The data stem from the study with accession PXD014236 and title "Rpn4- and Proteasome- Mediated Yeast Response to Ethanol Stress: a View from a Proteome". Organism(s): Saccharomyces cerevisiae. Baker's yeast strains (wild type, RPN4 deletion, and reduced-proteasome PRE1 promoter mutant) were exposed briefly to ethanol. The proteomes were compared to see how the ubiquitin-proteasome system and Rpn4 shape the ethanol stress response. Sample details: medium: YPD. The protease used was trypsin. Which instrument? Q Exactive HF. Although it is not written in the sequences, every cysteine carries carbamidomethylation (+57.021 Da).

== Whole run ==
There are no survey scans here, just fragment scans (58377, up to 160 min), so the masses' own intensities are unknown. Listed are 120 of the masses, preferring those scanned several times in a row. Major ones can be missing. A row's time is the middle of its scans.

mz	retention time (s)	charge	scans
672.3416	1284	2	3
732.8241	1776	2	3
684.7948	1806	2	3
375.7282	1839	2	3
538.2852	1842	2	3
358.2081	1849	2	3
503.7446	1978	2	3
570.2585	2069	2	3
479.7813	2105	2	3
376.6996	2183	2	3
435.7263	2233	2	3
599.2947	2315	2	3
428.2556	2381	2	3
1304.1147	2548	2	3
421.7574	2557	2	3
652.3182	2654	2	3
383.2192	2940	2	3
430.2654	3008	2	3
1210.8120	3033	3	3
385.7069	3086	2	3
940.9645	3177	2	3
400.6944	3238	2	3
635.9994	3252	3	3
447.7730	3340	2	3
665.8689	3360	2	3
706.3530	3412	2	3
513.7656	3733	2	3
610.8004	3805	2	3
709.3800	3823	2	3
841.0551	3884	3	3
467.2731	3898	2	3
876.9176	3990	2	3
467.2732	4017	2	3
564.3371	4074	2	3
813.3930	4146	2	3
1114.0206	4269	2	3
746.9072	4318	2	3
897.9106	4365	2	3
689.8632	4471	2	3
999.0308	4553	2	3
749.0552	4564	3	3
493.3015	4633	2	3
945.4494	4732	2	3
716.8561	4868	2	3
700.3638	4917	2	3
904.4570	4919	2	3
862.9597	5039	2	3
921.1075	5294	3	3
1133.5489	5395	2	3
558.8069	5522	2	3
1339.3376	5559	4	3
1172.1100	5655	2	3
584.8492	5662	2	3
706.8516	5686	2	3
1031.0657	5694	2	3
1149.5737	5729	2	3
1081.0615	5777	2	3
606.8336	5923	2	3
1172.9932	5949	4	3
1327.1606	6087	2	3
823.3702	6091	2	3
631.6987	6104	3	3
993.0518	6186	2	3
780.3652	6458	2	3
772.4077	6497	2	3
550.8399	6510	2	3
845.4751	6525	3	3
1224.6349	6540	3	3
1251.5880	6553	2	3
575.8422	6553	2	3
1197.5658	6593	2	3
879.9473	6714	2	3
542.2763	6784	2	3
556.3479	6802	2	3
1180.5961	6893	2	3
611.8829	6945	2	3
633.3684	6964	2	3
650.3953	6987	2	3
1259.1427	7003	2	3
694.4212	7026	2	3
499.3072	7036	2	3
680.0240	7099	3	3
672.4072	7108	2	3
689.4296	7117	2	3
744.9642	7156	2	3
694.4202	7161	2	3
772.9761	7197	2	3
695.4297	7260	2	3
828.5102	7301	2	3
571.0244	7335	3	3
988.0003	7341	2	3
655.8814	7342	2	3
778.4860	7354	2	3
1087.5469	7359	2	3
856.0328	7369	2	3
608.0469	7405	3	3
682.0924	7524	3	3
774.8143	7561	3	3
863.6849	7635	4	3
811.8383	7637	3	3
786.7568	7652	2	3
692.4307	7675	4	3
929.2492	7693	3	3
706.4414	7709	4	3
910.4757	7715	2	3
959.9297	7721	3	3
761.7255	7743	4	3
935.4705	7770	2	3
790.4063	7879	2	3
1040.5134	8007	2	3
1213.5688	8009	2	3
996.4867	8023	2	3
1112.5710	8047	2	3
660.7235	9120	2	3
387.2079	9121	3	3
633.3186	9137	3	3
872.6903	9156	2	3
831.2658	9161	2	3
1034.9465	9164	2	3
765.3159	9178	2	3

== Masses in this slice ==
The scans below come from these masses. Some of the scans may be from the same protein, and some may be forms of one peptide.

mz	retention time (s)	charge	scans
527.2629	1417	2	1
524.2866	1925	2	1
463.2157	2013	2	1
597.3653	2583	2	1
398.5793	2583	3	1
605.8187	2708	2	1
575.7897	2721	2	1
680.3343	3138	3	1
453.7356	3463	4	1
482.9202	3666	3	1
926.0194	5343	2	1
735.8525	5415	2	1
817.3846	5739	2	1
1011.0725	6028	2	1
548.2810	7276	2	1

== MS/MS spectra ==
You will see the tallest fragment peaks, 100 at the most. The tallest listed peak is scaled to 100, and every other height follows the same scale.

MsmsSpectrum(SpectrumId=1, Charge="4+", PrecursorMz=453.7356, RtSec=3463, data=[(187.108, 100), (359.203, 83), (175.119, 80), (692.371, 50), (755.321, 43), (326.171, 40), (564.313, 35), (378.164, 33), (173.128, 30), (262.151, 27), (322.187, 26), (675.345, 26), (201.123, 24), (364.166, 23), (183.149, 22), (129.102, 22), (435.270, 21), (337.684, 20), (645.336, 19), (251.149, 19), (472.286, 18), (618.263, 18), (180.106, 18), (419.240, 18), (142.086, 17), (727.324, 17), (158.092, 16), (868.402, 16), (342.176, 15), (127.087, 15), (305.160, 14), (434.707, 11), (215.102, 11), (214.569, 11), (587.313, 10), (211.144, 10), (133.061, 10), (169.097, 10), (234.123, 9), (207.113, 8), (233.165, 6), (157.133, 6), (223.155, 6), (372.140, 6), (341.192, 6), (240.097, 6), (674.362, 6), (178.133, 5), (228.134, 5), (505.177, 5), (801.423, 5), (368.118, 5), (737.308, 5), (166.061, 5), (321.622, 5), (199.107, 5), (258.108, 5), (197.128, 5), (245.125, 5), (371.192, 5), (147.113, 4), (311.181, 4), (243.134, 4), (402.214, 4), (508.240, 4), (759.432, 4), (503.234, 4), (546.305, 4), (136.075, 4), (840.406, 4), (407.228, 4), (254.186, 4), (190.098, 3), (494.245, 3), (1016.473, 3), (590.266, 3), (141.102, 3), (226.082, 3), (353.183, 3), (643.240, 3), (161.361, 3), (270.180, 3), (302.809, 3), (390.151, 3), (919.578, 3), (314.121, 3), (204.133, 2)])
Ranking:
  LHDHDHIFPLDLPSR (confident, 99%)
Source protein: D-2-hydroxyglutarate--pyruvate transhydrogenase DLD3 (DLD3, P39976)
Marked peaks: 158.092: y1-17 | 175.119: y1 | 180.106: y3^2 | 223.155: a2 | 228.134: y4-17^2 | 245.125: y2-17 | 251.149: b2 | 262.151: y2 | 326.171: PLD internal | 341.192: y3-18 | 342.176: y3-17 | 359.203: y3 | 368.118: DHD internal | 378.164: b6^2 | 390.151: HDH internal | 434.707: b7^2 | 472.286: y4 | 503.234: b4 | 505.177: HDHD internal | 508.240: b8^2 | 587.313: y5 | 590.266: a5 | 618.263: b5 | 727.324: a6 | 737.308: b6-18 | 755.321: b6 | 840.406: a7 | 868.402: b7

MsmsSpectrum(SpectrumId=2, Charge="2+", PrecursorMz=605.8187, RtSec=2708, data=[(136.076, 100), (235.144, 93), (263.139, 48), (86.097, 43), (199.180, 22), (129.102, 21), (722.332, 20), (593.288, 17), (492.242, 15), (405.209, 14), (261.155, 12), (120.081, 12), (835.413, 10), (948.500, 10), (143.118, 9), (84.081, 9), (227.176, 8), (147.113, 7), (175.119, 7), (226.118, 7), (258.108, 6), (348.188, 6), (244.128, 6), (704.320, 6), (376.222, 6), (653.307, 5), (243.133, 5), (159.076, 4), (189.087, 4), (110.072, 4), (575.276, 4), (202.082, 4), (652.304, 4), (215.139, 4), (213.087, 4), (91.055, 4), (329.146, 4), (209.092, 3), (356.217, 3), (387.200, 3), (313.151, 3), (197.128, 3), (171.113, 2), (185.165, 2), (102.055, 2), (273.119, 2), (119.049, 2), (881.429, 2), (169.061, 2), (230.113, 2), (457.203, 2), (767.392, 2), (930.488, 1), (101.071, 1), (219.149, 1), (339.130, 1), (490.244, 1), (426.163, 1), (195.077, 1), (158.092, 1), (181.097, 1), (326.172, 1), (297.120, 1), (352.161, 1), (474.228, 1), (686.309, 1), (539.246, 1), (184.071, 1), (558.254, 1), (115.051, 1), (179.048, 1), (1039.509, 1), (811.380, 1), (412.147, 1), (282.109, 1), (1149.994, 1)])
Ranking:
  YVLIETSGSNK (confident, 99%)
Source protein: D-2-hydroxyglutarate--pyruvate transhydrogenase DLD3 (DLD3, P39976)
Marked peaks: 84.081: K-17 immonium | 86.097: L/I immonium | 102.055: E immonium | 129.102: y1-18 | 136.076: Y immonium | 147.113: y1 | 184.071: SN-18 internal | 189.087: TS internal | 199.180: LI-28 internal | 202.082: SN internal | 215.139: IE-28 internal | 227.176: LI internal | 235.144: a2 | 243.133: IE internal | 244.128: y2-17 | 261.155: y2 | 263.139: b2 | 348.188: y3 | 356.217: LIE internal | 376.222: b3 | 387.200: y4-18 | 405.209: y4 | 474.228: y5-18 | 492.242: y5 | 575.276: y6-18 | 593.288: y6 | 704.320: y7-18 | 722.332: y7 | 835.413: y8 | 930.488: y9-18 | 948.500: y9

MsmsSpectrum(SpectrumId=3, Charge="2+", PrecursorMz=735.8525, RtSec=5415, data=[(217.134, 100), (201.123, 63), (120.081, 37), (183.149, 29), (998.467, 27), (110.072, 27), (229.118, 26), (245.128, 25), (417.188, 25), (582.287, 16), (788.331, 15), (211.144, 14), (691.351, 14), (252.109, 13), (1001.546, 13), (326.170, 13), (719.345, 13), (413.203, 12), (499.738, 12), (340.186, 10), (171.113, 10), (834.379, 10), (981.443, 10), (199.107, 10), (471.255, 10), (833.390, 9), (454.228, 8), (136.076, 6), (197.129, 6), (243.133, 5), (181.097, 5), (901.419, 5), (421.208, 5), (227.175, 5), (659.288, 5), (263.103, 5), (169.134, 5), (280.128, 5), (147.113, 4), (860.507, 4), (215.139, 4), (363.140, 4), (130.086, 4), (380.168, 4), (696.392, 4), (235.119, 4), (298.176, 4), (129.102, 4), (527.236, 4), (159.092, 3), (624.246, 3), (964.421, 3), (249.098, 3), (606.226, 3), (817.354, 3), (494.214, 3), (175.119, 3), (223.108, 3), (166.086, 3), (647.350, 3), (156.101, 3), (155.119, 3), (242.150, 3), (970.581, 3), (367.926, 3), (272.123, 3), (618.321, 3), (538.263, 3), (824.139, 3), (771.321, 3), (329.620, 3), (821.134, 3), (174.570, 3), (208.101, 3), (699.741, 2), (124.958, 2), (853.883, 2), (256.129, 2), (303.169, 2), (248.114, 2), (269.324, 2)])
Ranking:
  DLPFPLENQHNF (confident, 99%)
Source protein: D-2-hydroxyglutarate--pyruvate transhydrogenase DLD3 (DLD3, P39976)
Marked peaks: 110.072: H immonium | 120.081: F immonium | 166.086: y1 | 201.123: a2 | 229.118: b2 | 263.103: y2-17 | 280.128: y2 | 298.176: a3 | 326.170: b3 | 340.186: PLE internal | 380.168: NQH internal | 417.188: y3 | 454.228: PLEN internal | 499.738: y8^2 | 527.236: y4-18 | 582.287: PLENQ internal | 659.288: y5 | 719.345: PLENQH internal | 788.331: y6 | 901.419: y7 | 981.443: y8-17 | 998.467: y8

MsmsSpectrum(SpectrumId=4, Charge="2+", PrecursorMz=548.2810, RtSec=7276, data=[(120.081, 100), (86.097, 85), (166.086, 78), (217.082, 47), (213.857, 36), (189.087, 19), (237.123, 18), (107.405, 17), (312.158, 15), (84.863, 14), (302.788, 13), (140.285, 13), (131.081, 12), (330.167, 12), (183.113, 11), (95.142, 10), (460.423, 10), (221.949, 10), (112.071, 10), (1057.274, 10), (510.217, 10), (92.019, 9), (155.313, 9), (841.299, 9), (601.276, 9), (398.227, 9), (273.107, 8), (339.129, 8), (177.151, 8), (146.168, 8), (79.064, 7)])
Ranking:
  SELSEILSAF (tentative, 60%)
  something unlisted (tentative, 40%)
Source protein: D-2-hydroxyglutarate--pyruvate transhydrogenase DLD3 (DLD3, P39976), if the peptide is right
Marked peaks: 86.097: L/I immonium | 120.081: F immonium | 166.086: y1 | 189.087: a2 | 217.082: b2 | 237.123: y2 | 312.158: b3-18 | 330.167: b3

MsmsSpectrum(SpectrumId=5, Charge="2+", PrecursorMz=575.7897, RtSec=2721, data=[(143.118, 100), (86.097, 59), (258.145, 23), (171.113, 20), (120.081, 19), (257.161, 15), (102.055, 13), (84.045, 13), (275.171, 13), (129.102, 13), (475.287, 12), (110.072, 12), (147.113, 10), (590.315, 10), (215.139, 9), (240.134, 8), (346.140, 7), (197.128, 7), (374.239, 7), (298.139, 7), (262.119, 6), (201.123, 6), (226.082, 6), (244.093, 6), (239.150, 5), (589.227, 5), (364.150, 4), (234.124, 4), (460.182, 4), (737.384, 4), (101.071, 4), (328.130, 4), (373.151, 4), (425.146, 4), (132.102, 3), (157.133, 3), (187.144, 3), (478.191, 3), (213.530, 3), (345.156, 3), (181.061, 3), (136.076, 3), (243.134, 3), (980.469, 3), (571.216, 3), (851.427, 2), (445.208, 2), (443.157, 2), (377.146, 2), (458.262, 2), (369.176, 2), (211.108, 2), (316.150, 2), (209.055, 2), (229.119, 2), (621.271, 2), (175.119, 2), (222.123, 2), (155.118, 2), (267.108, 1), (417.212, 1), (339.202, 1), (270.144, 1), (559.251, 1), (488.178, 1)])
Ranking:
  GIENFDTVQK (confident, 99%)
Source protein: D-2-hydroxyglutarate--pyruvate transhydrogenase DLD3 (DLD3, P39976)
Marked peaks: 84.045: E-18 immonium | 86.097: L/I immonium | 101.071: Q immonium | 102.055: E immonium | 120.081: F immonium | 129.102: y1-18 | 143.118: a2 | 147.113: y1 | 171.113: b2 | 201.123: TV internal | 215.139: IE-28 internal | 226.082: EN-18 internal | 234.124: NF-28 internal | 243.134: IE internal | 244.093: EN internal | 257.161: y2-18 | 258.145: y2-17 | 262.119: NF internal | 275.171: y2 | 298.139: DTV-18 internal | 316.150: DTV internal | 346.140: FDT-18 internal | 364.150: FDT internal | 374.239: y3 | 377.146: NFD internal | 417.212: y7-18^2 | 458.262: y4-17 | 475.287: y4 | 478.191: NFDT internal | 590.315: y5 | 737.384: y6 | 851.427: y7 | 980.469: y8

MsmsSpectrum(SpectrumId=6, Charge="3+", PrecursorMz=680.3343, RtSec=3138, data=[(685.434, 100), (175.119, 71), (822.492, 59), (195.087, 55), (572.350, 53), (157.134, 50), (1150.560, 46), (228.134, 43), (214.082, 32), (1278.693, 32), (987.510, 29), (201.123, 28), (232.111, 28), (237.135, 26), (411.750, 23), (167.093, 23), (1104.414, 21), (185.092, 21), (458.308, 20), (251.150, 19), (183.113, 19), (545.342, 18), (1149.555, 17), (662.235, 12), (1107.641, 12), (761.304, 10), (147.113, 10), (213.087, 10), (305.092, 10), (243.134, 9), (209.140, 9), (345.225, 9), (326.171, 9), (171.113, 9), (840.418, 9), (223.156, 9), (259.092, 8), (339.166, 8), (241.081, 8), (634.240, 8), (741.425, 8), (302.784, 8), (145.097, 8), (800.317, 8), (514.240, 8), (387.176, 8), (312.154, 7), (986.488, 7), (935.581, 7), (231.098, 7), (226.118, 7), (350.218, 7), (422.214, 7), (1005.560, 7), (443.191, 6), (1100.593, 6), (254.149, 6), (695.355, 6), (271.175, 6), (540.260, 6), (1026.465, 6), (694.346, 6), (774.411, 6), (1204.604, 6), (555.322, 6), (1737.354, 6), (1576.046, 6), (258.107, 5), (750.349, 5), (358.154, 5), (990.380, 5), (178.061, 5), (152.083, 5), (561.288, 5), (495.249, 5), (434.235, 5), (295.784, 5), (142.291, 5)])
Ranking:
  SCGYGHVGDGNIHLNIAVR (confident, 99%)
Source protein: D-2-hydroxyglutarate--pyruvate transhydrogenase DLD3 (DLD3, P39976)
Marked peaks: 175.119: y1 | 305.092: b3 | 345.225: y3 | 358.154: YGH internal | 411.750: y7^2 | 422.214: GNIH internal | 458.308: y4 | 555.322: y5-17 | 572.350: y5 | 634.240: a6 | 662.235: b6 | 685.434: y6 | 761.304: b7 | 800.317: b8-18 | 822.492: y7 | 935.581: y8 | 990.380: b10 | 1104.414: b11 | 1278.693: y12

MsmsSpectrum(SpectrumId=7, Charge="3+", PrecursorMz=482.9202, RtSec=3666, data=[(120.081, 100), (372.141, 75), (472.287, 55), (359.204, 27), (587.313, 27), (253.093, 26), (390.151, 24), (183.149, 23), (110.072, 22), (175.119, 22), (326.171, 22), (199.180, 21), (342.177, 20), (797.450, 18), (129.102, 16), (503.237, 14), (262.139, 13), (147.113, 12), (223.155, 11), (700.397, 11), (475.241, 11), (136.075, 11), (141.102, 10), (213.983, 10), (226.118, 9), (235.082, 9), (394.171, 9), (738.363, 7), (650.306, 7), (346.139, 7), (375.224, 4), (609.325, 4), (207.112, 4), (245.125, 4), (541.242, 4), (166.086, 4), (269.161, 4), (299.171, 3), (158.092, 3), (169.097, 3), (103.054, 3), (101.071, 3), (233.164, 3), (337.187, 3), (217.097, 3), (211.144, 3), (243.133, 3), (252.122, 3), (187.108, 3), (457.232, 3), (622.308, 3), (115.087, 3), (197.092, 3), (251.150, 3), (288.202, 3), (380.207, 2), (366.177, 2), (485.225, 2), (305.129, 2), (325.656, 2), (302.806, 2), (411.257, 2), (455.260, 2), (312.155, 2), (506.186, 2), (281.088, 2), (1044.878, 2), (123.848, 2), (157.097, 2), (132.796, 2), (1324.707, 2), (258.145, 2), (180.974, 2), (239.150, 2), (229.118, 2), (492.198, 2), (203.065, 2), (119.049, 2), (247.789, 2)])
Relative to scan 1, the neutral mass is about 365.17 Da lighter. Recurring here: that scan's y1, y3, y4 and y5. Shifted by that mass, divided by the ion's charge: scan 1's b5 to 253.093 (b2 here), b6 to 390.151 (b3 here), b7 to 503.237 (b4 here), b7^2 to 252.122 (b4^2 here), b8^2 to 325.656 (b5^2 here).
Ranking:
  HDHIFPLDLPSR (confident, 99%)
Source protein: D-2-hydroxyglutarate--pyruvate transhydrogenase DLD3 (DLD3, P39976)
Marked peaks: 110.072: H immonium | 120.081: F immonium | 158.092: y1-17 | 175.119: y1 | 183.149: PL-28 internal | 211.144: PL internal | 223.155: HI-28 internal | 229.118: LD internal | 235.082: b2-18 | 245.125: y2-17 | 251.150: HI internal | 252.122: b4^2 | 253.093: b2 | 325.656: b5^2 | 326.171: PLD internal | 342.177: y3-17 | 359.204: y3 | 366.177: DHI internal | 372.141: b3-18 | 390.151: b3 | 455.260: y4-17 | 472.287: y4 | 475.241: a4 | 485.225: b4-18 | 503.237: b4 | 587.313: y5 | 622.308: a5 | 650.306: b5 | 700.397: y6 | 797.450: y7

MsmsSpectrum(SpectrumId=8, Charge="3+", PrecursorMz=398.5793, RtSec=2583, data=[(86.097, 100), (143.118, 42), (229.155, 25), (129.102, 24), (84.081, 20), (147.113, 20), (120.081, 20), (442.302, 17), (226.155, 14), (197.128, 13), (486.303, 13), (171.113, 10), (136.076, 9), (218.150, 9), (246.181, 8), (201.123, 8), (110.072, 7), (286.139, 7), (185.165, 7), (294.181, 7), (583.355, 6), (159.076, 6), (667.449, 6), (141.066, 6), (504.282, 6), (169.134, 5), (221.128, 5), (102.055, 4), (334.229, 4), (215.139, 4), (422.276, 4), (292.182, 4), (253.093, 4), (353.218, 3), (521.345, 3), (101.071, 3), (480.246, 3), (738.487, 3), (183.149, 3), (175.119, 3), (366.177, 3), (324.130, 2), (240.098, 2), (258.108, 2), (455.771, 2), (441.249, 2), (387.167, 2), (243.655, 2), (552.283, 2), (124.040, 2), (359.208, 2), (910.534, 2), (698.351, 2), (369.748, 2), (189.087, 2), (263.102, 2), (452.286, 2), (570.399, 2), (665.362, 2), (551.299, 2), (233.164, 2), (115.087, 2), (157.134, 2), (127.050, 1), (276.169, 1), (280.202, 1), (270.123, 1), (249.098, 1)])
Ranking:
  GLIGDAPKPVVK (confident, 99%)
Source protein: D-2-hydroxyglutarate--pyruvate transhydrogenase DLD3 (DLD3, P39976)
Marked peaks: 84.081: K-17 immonium | 86.097: L/I immonium | 129.102: y1-18 | 143.118: a2 | 147.113: y1 | 169.134: PV-28 internal | 171.113: b2 | 197.128: PV internal | 226.155: PK internal | 229.155: y2-17 | 246.181: y2 | 286.139: IGD internal | 334.229: y6^2 | 369.748: y7^2 | 422.276: PKPV internal | 442.302: y4 | 455.771: y9^2 | 521.345: PKPVV internal | 570.399: y5 | 667.449: y6 | 738.487: y7 | 910.534: y9

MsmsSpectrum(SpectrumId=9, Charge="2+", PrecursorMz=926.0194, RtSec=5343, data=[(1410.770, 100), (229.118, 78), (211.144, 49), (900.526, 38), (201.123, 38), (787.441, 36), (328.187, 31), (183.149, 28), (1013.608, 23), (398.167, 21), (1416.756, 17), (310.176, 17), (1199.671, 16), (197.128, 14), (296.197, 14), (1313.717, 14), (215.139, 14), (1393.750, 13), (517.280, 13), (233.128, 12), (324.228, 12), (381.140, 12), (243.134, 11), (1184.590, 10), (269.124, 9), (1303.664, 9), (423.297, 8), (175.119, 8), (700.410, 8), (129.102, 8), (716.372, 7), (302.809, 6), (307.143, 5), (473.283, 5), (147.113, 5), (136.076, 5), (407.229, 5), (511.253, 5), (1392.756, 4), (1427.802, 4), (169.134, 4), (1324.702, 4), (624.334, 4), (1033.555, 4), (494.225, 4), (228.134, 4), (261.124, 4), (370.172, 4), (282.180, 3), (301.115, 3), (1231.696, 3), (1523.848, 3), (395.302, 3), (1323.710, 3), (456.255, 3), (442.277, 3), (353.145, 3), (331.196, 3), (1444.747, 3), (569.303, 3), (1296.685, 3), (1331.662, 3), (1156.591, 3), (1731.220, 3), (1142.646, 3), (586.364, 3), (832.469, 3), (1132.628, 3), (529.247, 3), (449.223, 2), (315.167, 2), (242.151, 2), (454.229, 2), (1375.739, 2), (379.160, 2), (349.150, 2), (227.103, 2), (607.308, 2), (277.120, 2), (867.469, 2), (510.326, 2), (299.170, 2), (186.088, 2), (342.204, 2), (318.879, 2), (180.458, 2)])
Ranking:
  EVVLPNGEIISNINALR (confident, 99%)
Source protein: D-2-hydroxyglutarate--pyruvate transhydrogenase DLD3 (DLD3, P39976)
Marked peaks: 175.119: y1 | 183.149: LP-28 internal | 186.088: NA internal | 201.123: a2 | 211.144: LP internal | 215.139: EI-28 internal | 228.134: NI internal | 229.118: b2 | 243.134: EI internal | 269.124: PNG internal | 299.170: INA internal | 301.115: NGE internal | 310.176: b3-18 | 315.167: ISN internal | 328.187: b3 | 398.167: PNGE internal | 456.255: y4-17 | 473.283: y4 | 511.253: PNGEI internal | 586.364: y5 | 624.334: PNGEII internal | 700.410: y6 | 787.441: y7 | 900.526: y8 | 1013.608: y9 | 1142.646: y10 | 1199.671: y11 | 1296.685: y12-17 | 1313.717: y12 | 1392.756: y13-18 | 1393.750: y13-17 | 1410.770: y13 | 1523.848: y14

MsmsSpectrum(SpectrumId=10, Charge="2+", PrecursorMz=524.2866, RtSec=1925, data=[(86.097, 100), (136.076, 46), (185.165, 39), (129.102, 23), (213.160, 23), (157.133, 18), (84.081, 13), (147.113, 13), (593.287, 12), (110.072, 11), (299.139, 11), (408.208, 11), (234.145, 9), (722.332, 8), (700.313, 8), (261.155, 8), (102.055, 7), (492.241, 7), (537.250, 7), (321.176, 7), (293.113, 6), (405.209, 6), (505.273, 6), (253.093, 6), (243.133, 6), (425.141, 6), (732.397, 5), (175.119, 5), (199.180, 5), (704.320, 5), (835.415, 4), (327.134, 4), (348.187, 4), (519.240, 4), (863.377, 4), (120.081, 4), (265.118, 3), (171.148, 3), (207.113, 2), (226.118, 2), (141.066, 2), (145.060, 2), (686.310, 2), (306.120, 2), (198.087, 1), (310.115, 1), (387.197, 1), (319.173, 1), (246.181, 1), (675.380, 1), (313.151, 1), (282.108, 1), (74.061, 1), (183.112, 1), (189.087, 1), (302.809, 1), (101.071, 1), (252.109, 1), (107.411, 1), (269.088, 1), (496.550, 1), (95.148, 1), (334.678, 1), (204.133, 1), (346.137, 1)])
Against scan 2, the neutral mass is about 163.06 Da lighter. The peaks in common include that scan's y1, y2, y3, y4, y5, y6, y7 and y8. Shifted by that mass: that scan's b3 to 213.160 (b2 here).
Ranking:
  VLIETSGSNK (confident, 99%)
Source protein: D-2-hydroxyglutarate--pyruvate transhydrogenase DLD3 (DLD3, P39976)
Marked peaks: 74.061: T immonium | 84.081: K-17 immonium | 86.097: L/I immonium | 102.055: E immonium | 129.102: y1-18 | 145.060: SG internal | 147.113: y1 | 185.165: a2 | 189.087: TS internal | 213.160: b2 | 243.133: IE internal | 261.155: y2 | 346.137: SGSN internal | 348.187: y3 | 387.197: y4-18 | 405.209: y4 | 492.241: y5 | 593.287: y6 | 704.320: y7-18 | 722.332: y7 | 835.415: y8

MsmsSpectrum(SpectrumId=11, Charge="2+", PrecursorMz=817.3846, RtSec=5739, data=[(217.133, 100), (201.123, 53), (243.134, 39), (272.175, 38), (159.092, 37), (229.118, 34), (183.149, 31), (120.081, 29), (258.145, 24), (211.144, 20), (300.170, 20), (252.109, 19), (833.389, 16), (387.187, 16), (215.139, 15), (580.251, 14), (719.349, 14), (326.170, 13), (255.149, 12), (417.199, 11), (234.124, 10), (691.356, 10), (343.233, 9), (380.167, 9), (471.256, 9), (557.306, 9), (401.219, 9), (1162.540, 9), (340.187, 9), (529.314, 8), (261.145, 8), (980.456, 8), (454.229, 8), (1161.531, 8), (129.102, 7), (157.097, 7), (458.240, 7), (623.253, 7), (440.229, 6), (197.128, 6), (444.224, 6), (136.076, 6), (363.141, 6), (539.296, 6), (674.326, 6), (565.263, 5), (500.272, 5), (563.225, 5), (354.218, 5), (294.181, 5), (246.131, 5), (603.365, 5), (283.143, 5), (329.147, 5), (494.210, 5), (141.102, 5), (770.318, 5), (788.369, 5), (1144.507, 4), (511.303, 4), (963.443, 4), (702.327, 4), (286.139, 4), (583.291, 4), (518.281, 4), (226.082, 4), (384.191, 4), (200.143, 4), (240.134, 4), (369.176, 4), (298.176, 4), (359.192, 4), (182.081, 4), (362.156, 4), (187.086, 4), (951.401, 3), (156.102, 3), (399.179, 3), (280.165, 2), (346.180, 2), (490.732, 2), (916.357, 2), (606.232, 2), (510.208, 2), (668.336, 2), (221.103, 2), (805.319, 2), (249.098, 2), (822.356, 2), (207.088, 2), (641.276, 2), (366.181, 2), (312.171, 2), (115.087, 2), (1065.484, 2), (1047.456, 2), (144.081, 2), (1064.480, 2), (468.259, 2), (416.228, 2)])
Relative to scan 3, this peptide measures about 163.06 Da heavier. Recurring here: that scan's b2 and b3. Moved by the same mass: scan 3's y1 to 329.147 (y2 here), y3 to 580.251 (y4 here), y5 to 822.356 (y6 here), y6 to 951.401 (y7 here), y7 to 1064.480 (y8 here).
Ranking:
  DLPFPLENQHNFY (fairly confident, 95%)
Source protein: D-2-hydroxyglutarate--pyruvate transhydrogenase DLD3 (DLD3, P39976)
Marked peaks: 120.081: F immonium | 136.076: Y immonium | 182.081: y1 | 201.123: a2 | 229.118: b2 | 298.176: a3 | 326.170: b3 | 329.147: y2 | 340.187: PLE internal | 380.167: NQH internal | 399.179: HNF internal | 454.229: PLEN internal | 494.210: NQHN internal | 563.225: y4-17 | 580.251: y4 | 719.349: PLENQH internal | 805.319: y6-17 | 822.356: y6 | 951.401: y7 | 1047.456: y8-17 | 1064.480: y8 | 1065.484: y8 13C | 1144.507: y9-17 | 1161.531: y9 | 1162.540: y9 13C

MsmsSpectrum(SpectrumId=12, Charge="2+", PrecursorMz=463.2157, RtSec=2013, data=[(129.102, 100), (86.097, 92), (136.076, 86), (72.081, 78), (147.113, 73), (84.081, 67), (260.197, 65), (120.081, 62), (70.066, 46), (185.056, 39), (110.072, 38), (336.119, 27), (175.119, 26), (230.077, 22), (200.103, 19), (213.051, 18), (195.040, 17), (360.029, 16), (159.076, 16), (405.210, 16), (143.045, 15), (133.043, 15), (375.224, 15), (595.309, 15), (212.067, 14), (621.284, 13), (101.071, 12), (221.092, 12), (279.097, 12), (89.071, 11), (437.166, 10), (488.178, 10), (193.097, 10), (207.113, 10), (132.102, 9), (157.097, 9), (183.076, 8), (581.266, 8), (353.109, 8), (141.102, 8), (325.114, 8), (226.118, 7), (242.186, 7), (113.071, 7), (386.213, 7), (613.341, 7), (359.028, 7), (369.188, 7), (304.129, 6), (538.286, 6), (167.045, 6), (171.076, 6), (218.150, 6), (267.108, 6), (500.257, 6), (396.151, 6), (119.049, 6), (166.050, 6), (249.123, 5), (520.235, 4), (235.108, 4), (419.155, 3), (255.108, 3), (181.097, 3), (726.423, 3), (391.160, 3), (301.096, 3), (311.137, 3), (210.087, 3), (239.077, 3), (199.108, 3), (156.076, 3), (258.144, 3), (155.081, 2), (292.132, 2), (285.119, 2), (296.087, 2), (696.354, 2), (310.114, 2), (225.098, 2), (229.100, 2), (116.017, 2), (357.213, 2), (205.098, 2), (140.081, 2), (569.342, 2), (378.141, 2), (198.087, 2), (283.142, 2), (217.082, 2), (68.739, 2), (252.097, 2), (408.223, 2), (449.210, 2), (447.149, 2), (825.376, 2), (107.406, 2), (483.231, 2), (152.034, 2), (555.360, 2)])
Ranking:
  DNTGYDLK (confident, 99%)
Source protein: D-2-hydroxyglutarate--pyruvate transhydrogenase DLD3 (DLD3, P39976) (or a close relative)
Marked peaks: 84.081: K-17 immonium | 86.097: L/I immonium | 129.102: y1-18 | 136.076: Y immonium | 147.113: y1 | 212.067: b2-18 | 213.051: b2-17 | 230.077: b2 | 242.186: y2-18 | 260.197: y2 | 336.119: GYD internal | 357.213: y3-18 | 375.224: y3 | 437.166: TGYD internal | 538.286: y4 | 595.309: y5 | 696.354: y6

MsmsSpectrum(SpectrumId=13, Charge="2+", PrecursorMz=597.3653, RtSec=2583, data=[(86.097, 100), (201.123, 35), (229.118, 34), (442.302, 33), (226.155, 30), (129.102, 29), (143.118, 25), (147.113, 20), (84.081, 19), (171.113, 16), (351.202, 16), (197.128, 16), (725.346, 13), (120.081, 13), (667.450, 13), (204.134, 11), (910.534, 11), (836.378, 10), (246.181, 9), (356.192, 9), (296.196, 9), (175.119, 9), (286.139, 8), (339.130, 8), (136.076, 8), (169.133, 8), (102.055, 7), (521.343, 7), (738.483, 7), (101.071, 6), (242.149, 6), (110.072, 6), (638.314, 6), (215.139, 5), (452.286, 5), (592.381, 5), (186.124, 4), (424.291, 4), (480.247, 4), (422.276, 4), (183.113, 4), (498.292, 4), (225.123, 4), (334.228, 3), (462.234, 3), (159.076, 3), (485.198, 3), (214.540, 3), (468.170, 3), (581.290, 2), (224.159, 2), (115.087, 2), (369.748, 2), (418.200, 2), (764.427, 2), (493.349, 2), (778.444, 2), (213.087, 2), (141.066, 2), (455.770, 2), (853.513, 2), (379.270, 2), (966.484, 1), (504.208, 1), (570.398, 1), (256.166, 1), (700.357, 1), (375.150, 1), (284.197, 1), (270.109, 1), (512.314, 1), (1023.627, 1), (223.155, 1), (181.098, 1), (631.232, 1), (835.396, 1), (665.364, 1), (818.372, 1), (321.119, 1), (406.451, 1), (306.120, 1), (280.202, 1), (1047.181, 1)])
Same neutral mass as scan 8, in a different charge state and at about the same time. Recurring here: scan 8's y4, y5, y6, y6^2, y7, y7^2, y9 and y9^2.
Ranking:
  GLIGDAPKPVVK (confident, 99%)
Source protein: D-2-hydroxyglutarate--pyruvate transhydrogenase DLD3 (DLD3, P39976)
Marked peaks: 84.081: K-17 immonium | 86.097: L/I immonium | 129.102: y1-18 | 143.118: a2 | 147.113: y1 | 171.113: b2 | 246.181: y2 | 284.197: b3 | 286.139: IGD internal | 296.196: PVV internal | 334.228: y6^2 | 369.748: y7^2 | 422.276: PKPV internal | 424.291: y4-18 | 442.302: y4 | 455.770: y9^2 | 512.314: y10^2 | 521.343: PKPVV internal | 570.398: y5 | 667.450: y6 | 738.483: y7 | 853.513: y8 | 910.534: y9 | 1023.627: y10

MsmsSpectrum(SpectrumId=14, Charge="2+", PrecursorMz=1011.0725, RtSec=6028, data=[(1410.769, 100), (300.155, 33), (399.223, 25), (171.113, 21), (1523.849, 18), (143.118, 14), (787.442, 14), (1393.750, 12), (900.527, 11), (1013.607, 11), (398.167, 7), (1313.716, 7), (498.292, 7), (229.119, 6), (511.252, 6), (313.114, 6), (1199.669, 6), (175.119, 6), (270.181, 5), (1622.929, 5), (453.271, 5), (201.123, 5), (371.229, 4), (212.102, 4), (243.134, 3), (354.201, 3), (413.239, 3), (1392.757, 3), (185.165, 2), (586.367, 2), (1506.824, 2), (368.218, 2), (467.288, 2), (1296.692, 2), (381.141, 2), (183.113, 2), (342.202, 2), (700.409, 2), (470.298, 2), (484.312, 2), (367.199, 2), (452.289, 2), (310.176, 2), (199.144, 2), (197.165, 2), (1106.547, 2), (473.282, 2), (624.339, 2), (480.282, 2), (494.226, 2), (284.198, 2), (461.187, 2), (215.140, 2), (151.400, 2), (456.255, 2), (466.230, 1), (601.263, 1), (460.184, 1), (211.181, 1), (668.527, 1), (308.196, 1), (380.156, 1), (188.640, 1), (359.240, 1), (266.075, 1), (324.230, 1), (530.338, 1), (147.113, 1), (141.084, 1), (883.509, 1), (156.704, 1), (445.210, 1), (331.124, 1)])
Against scan 9, this peptide measures about 170.11 Da heavier. Recurring here: that scan's y6, y7, y8, y9, y11, y12, y13 and y14. Shifted by that mass: that scan's b2 to 399.223 (b4 here), b3 to 498.292 (b5 here).
Ranking:
  GLEVVLPNGEIISNINALR (confident, 99%)
Source protein: D-2-hydroxyglutarate--pyruvate transhydrogenase DLD3 (DLD3, P39976)
Marked peaks: 143.118: a2 | 171.113: b2 | 175.119: y1 | 183.113: IS-18 internal | 199.144: VV internal | 201.123: IS internal | 212.102: PN internal | 215.140: LE-28 internal | 229.119: EV internal | 243.134: LE internal | 300.155: b3 | 342.202: LEV internal | 359.240: y3 | 371.229: a4 | 398.167: PNGE internal | 399.223: b4 | 413.239: GEII internal | 456.255: y4-17 | 470.298: a5 | 473.282: y4 | 480.282: b5-18 | 498.292: b5 | 511.252: PNGEI internal | 586.367: y5 | 624.339: PNGEII internal | 700.409: y6 | 787.442: y7 | 900.527: y8 | 1013.607: y9 | 1199.669: y11 | 1296.692: y12-17 | 1313.716: y12 | 1392.757: y13-18 | 1393.750: y13-17 | 1410.769: y13 | 1506.824: y14-17 | 1523.849: y14 | 1622.929: y15

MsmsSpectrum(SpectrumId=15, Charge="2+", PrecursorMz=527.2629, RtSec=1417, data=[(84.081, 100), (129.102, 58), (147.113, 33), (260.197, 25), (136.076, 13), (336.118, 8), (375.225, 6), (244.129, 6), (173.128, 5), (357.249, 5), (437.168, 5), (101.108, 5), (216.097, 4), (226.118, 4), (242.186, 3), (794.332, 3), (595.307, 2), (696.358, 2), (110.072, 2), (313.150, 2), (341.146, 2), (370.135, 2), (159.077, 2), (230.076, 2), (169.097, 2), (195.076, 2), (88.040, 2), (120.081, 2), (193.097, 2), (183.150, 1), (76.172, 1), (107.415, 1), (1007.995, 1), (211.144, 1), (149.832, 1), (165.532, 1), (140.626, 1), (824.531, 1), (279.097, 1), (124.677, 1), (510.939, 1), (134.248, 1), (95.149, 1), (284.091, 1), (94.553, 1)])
Compared with scan 12, this peptide measures about 128.09 Da heavier. The peaks in common include scan 12's y1, y2, y3, y5 and y6.
Ranking:
  KDNTGYDLK (confident, 99%)
Source protein: D-2-hydroxyglutarate--pyruvate transhydrogenase DLD3 (DLD3, P39976) (or a close relative)
Marked peaks: 84.081: K-17 immonium | 88.040: D immonium | 101.108: a1 | 129.102: y1-18 | 136.076: Y immonium | 147.113: y1 | 226.118: b2-18 | 242.186: y2-18 | 244.129: b2 | 260.197: y2 | 336.118: GYD internal | 341.146: b3-17 | 375.225: y3 | 437.168: TGYD internal | 595.307: y5 | 696.358: y6 | 794.332: b7

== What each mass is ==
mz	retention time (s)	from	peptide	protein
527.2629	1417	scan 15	KDNTGYDLK	DLD3 (or a close relative)
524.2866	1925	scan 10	VLIETSGSNK	DLD3
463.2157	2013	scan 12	DNTGYDLK	DLD3 (or a close relative)
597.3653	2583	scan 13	GLIGDAPKPVVK	DLD3
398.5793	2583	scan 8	GLIGDAPKPVVK	DLD3
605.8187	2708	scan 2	YVLIETSGSNK	DLD3
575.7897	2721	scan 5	GIENFDTVQK	DLD3
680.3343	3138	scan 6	SCGYGHVGDGNIHLNIAVR	DLD3
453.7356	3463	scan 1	LHDHDHIFPLDLPSR	DLD3
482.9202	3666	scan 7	HDHIFPLDLPSR	DLD3
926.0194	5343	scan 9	EVVLPNGEIISNINALR	DLD3
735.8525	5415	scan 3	DLPFPLENQHNF	DLD3
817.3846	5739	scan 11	DLPFPLENQHNFY	DLD3
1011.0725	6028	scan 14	GLEVVLPNGEIISNINALR	DLD3
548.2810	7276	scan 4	SELSEILSAF (uncertain)	DLD3, if the peptide is right

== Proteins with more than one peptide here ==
- Scans 1, 2, 3, 5, 6, 7, 8, 9, 10, 11, 12, 13, 14 and 15: 13 peptides of D-2-hydroxyglutarate--pyruvate transhydrogenase DLD3 (DLD3, P39976). These scans cover residues 149-163, 193-220, 253-262, 295-317 and 396-426 of its 496 residues. 2 of the peptides could also come from a close relative. Scan 4 may belong here too.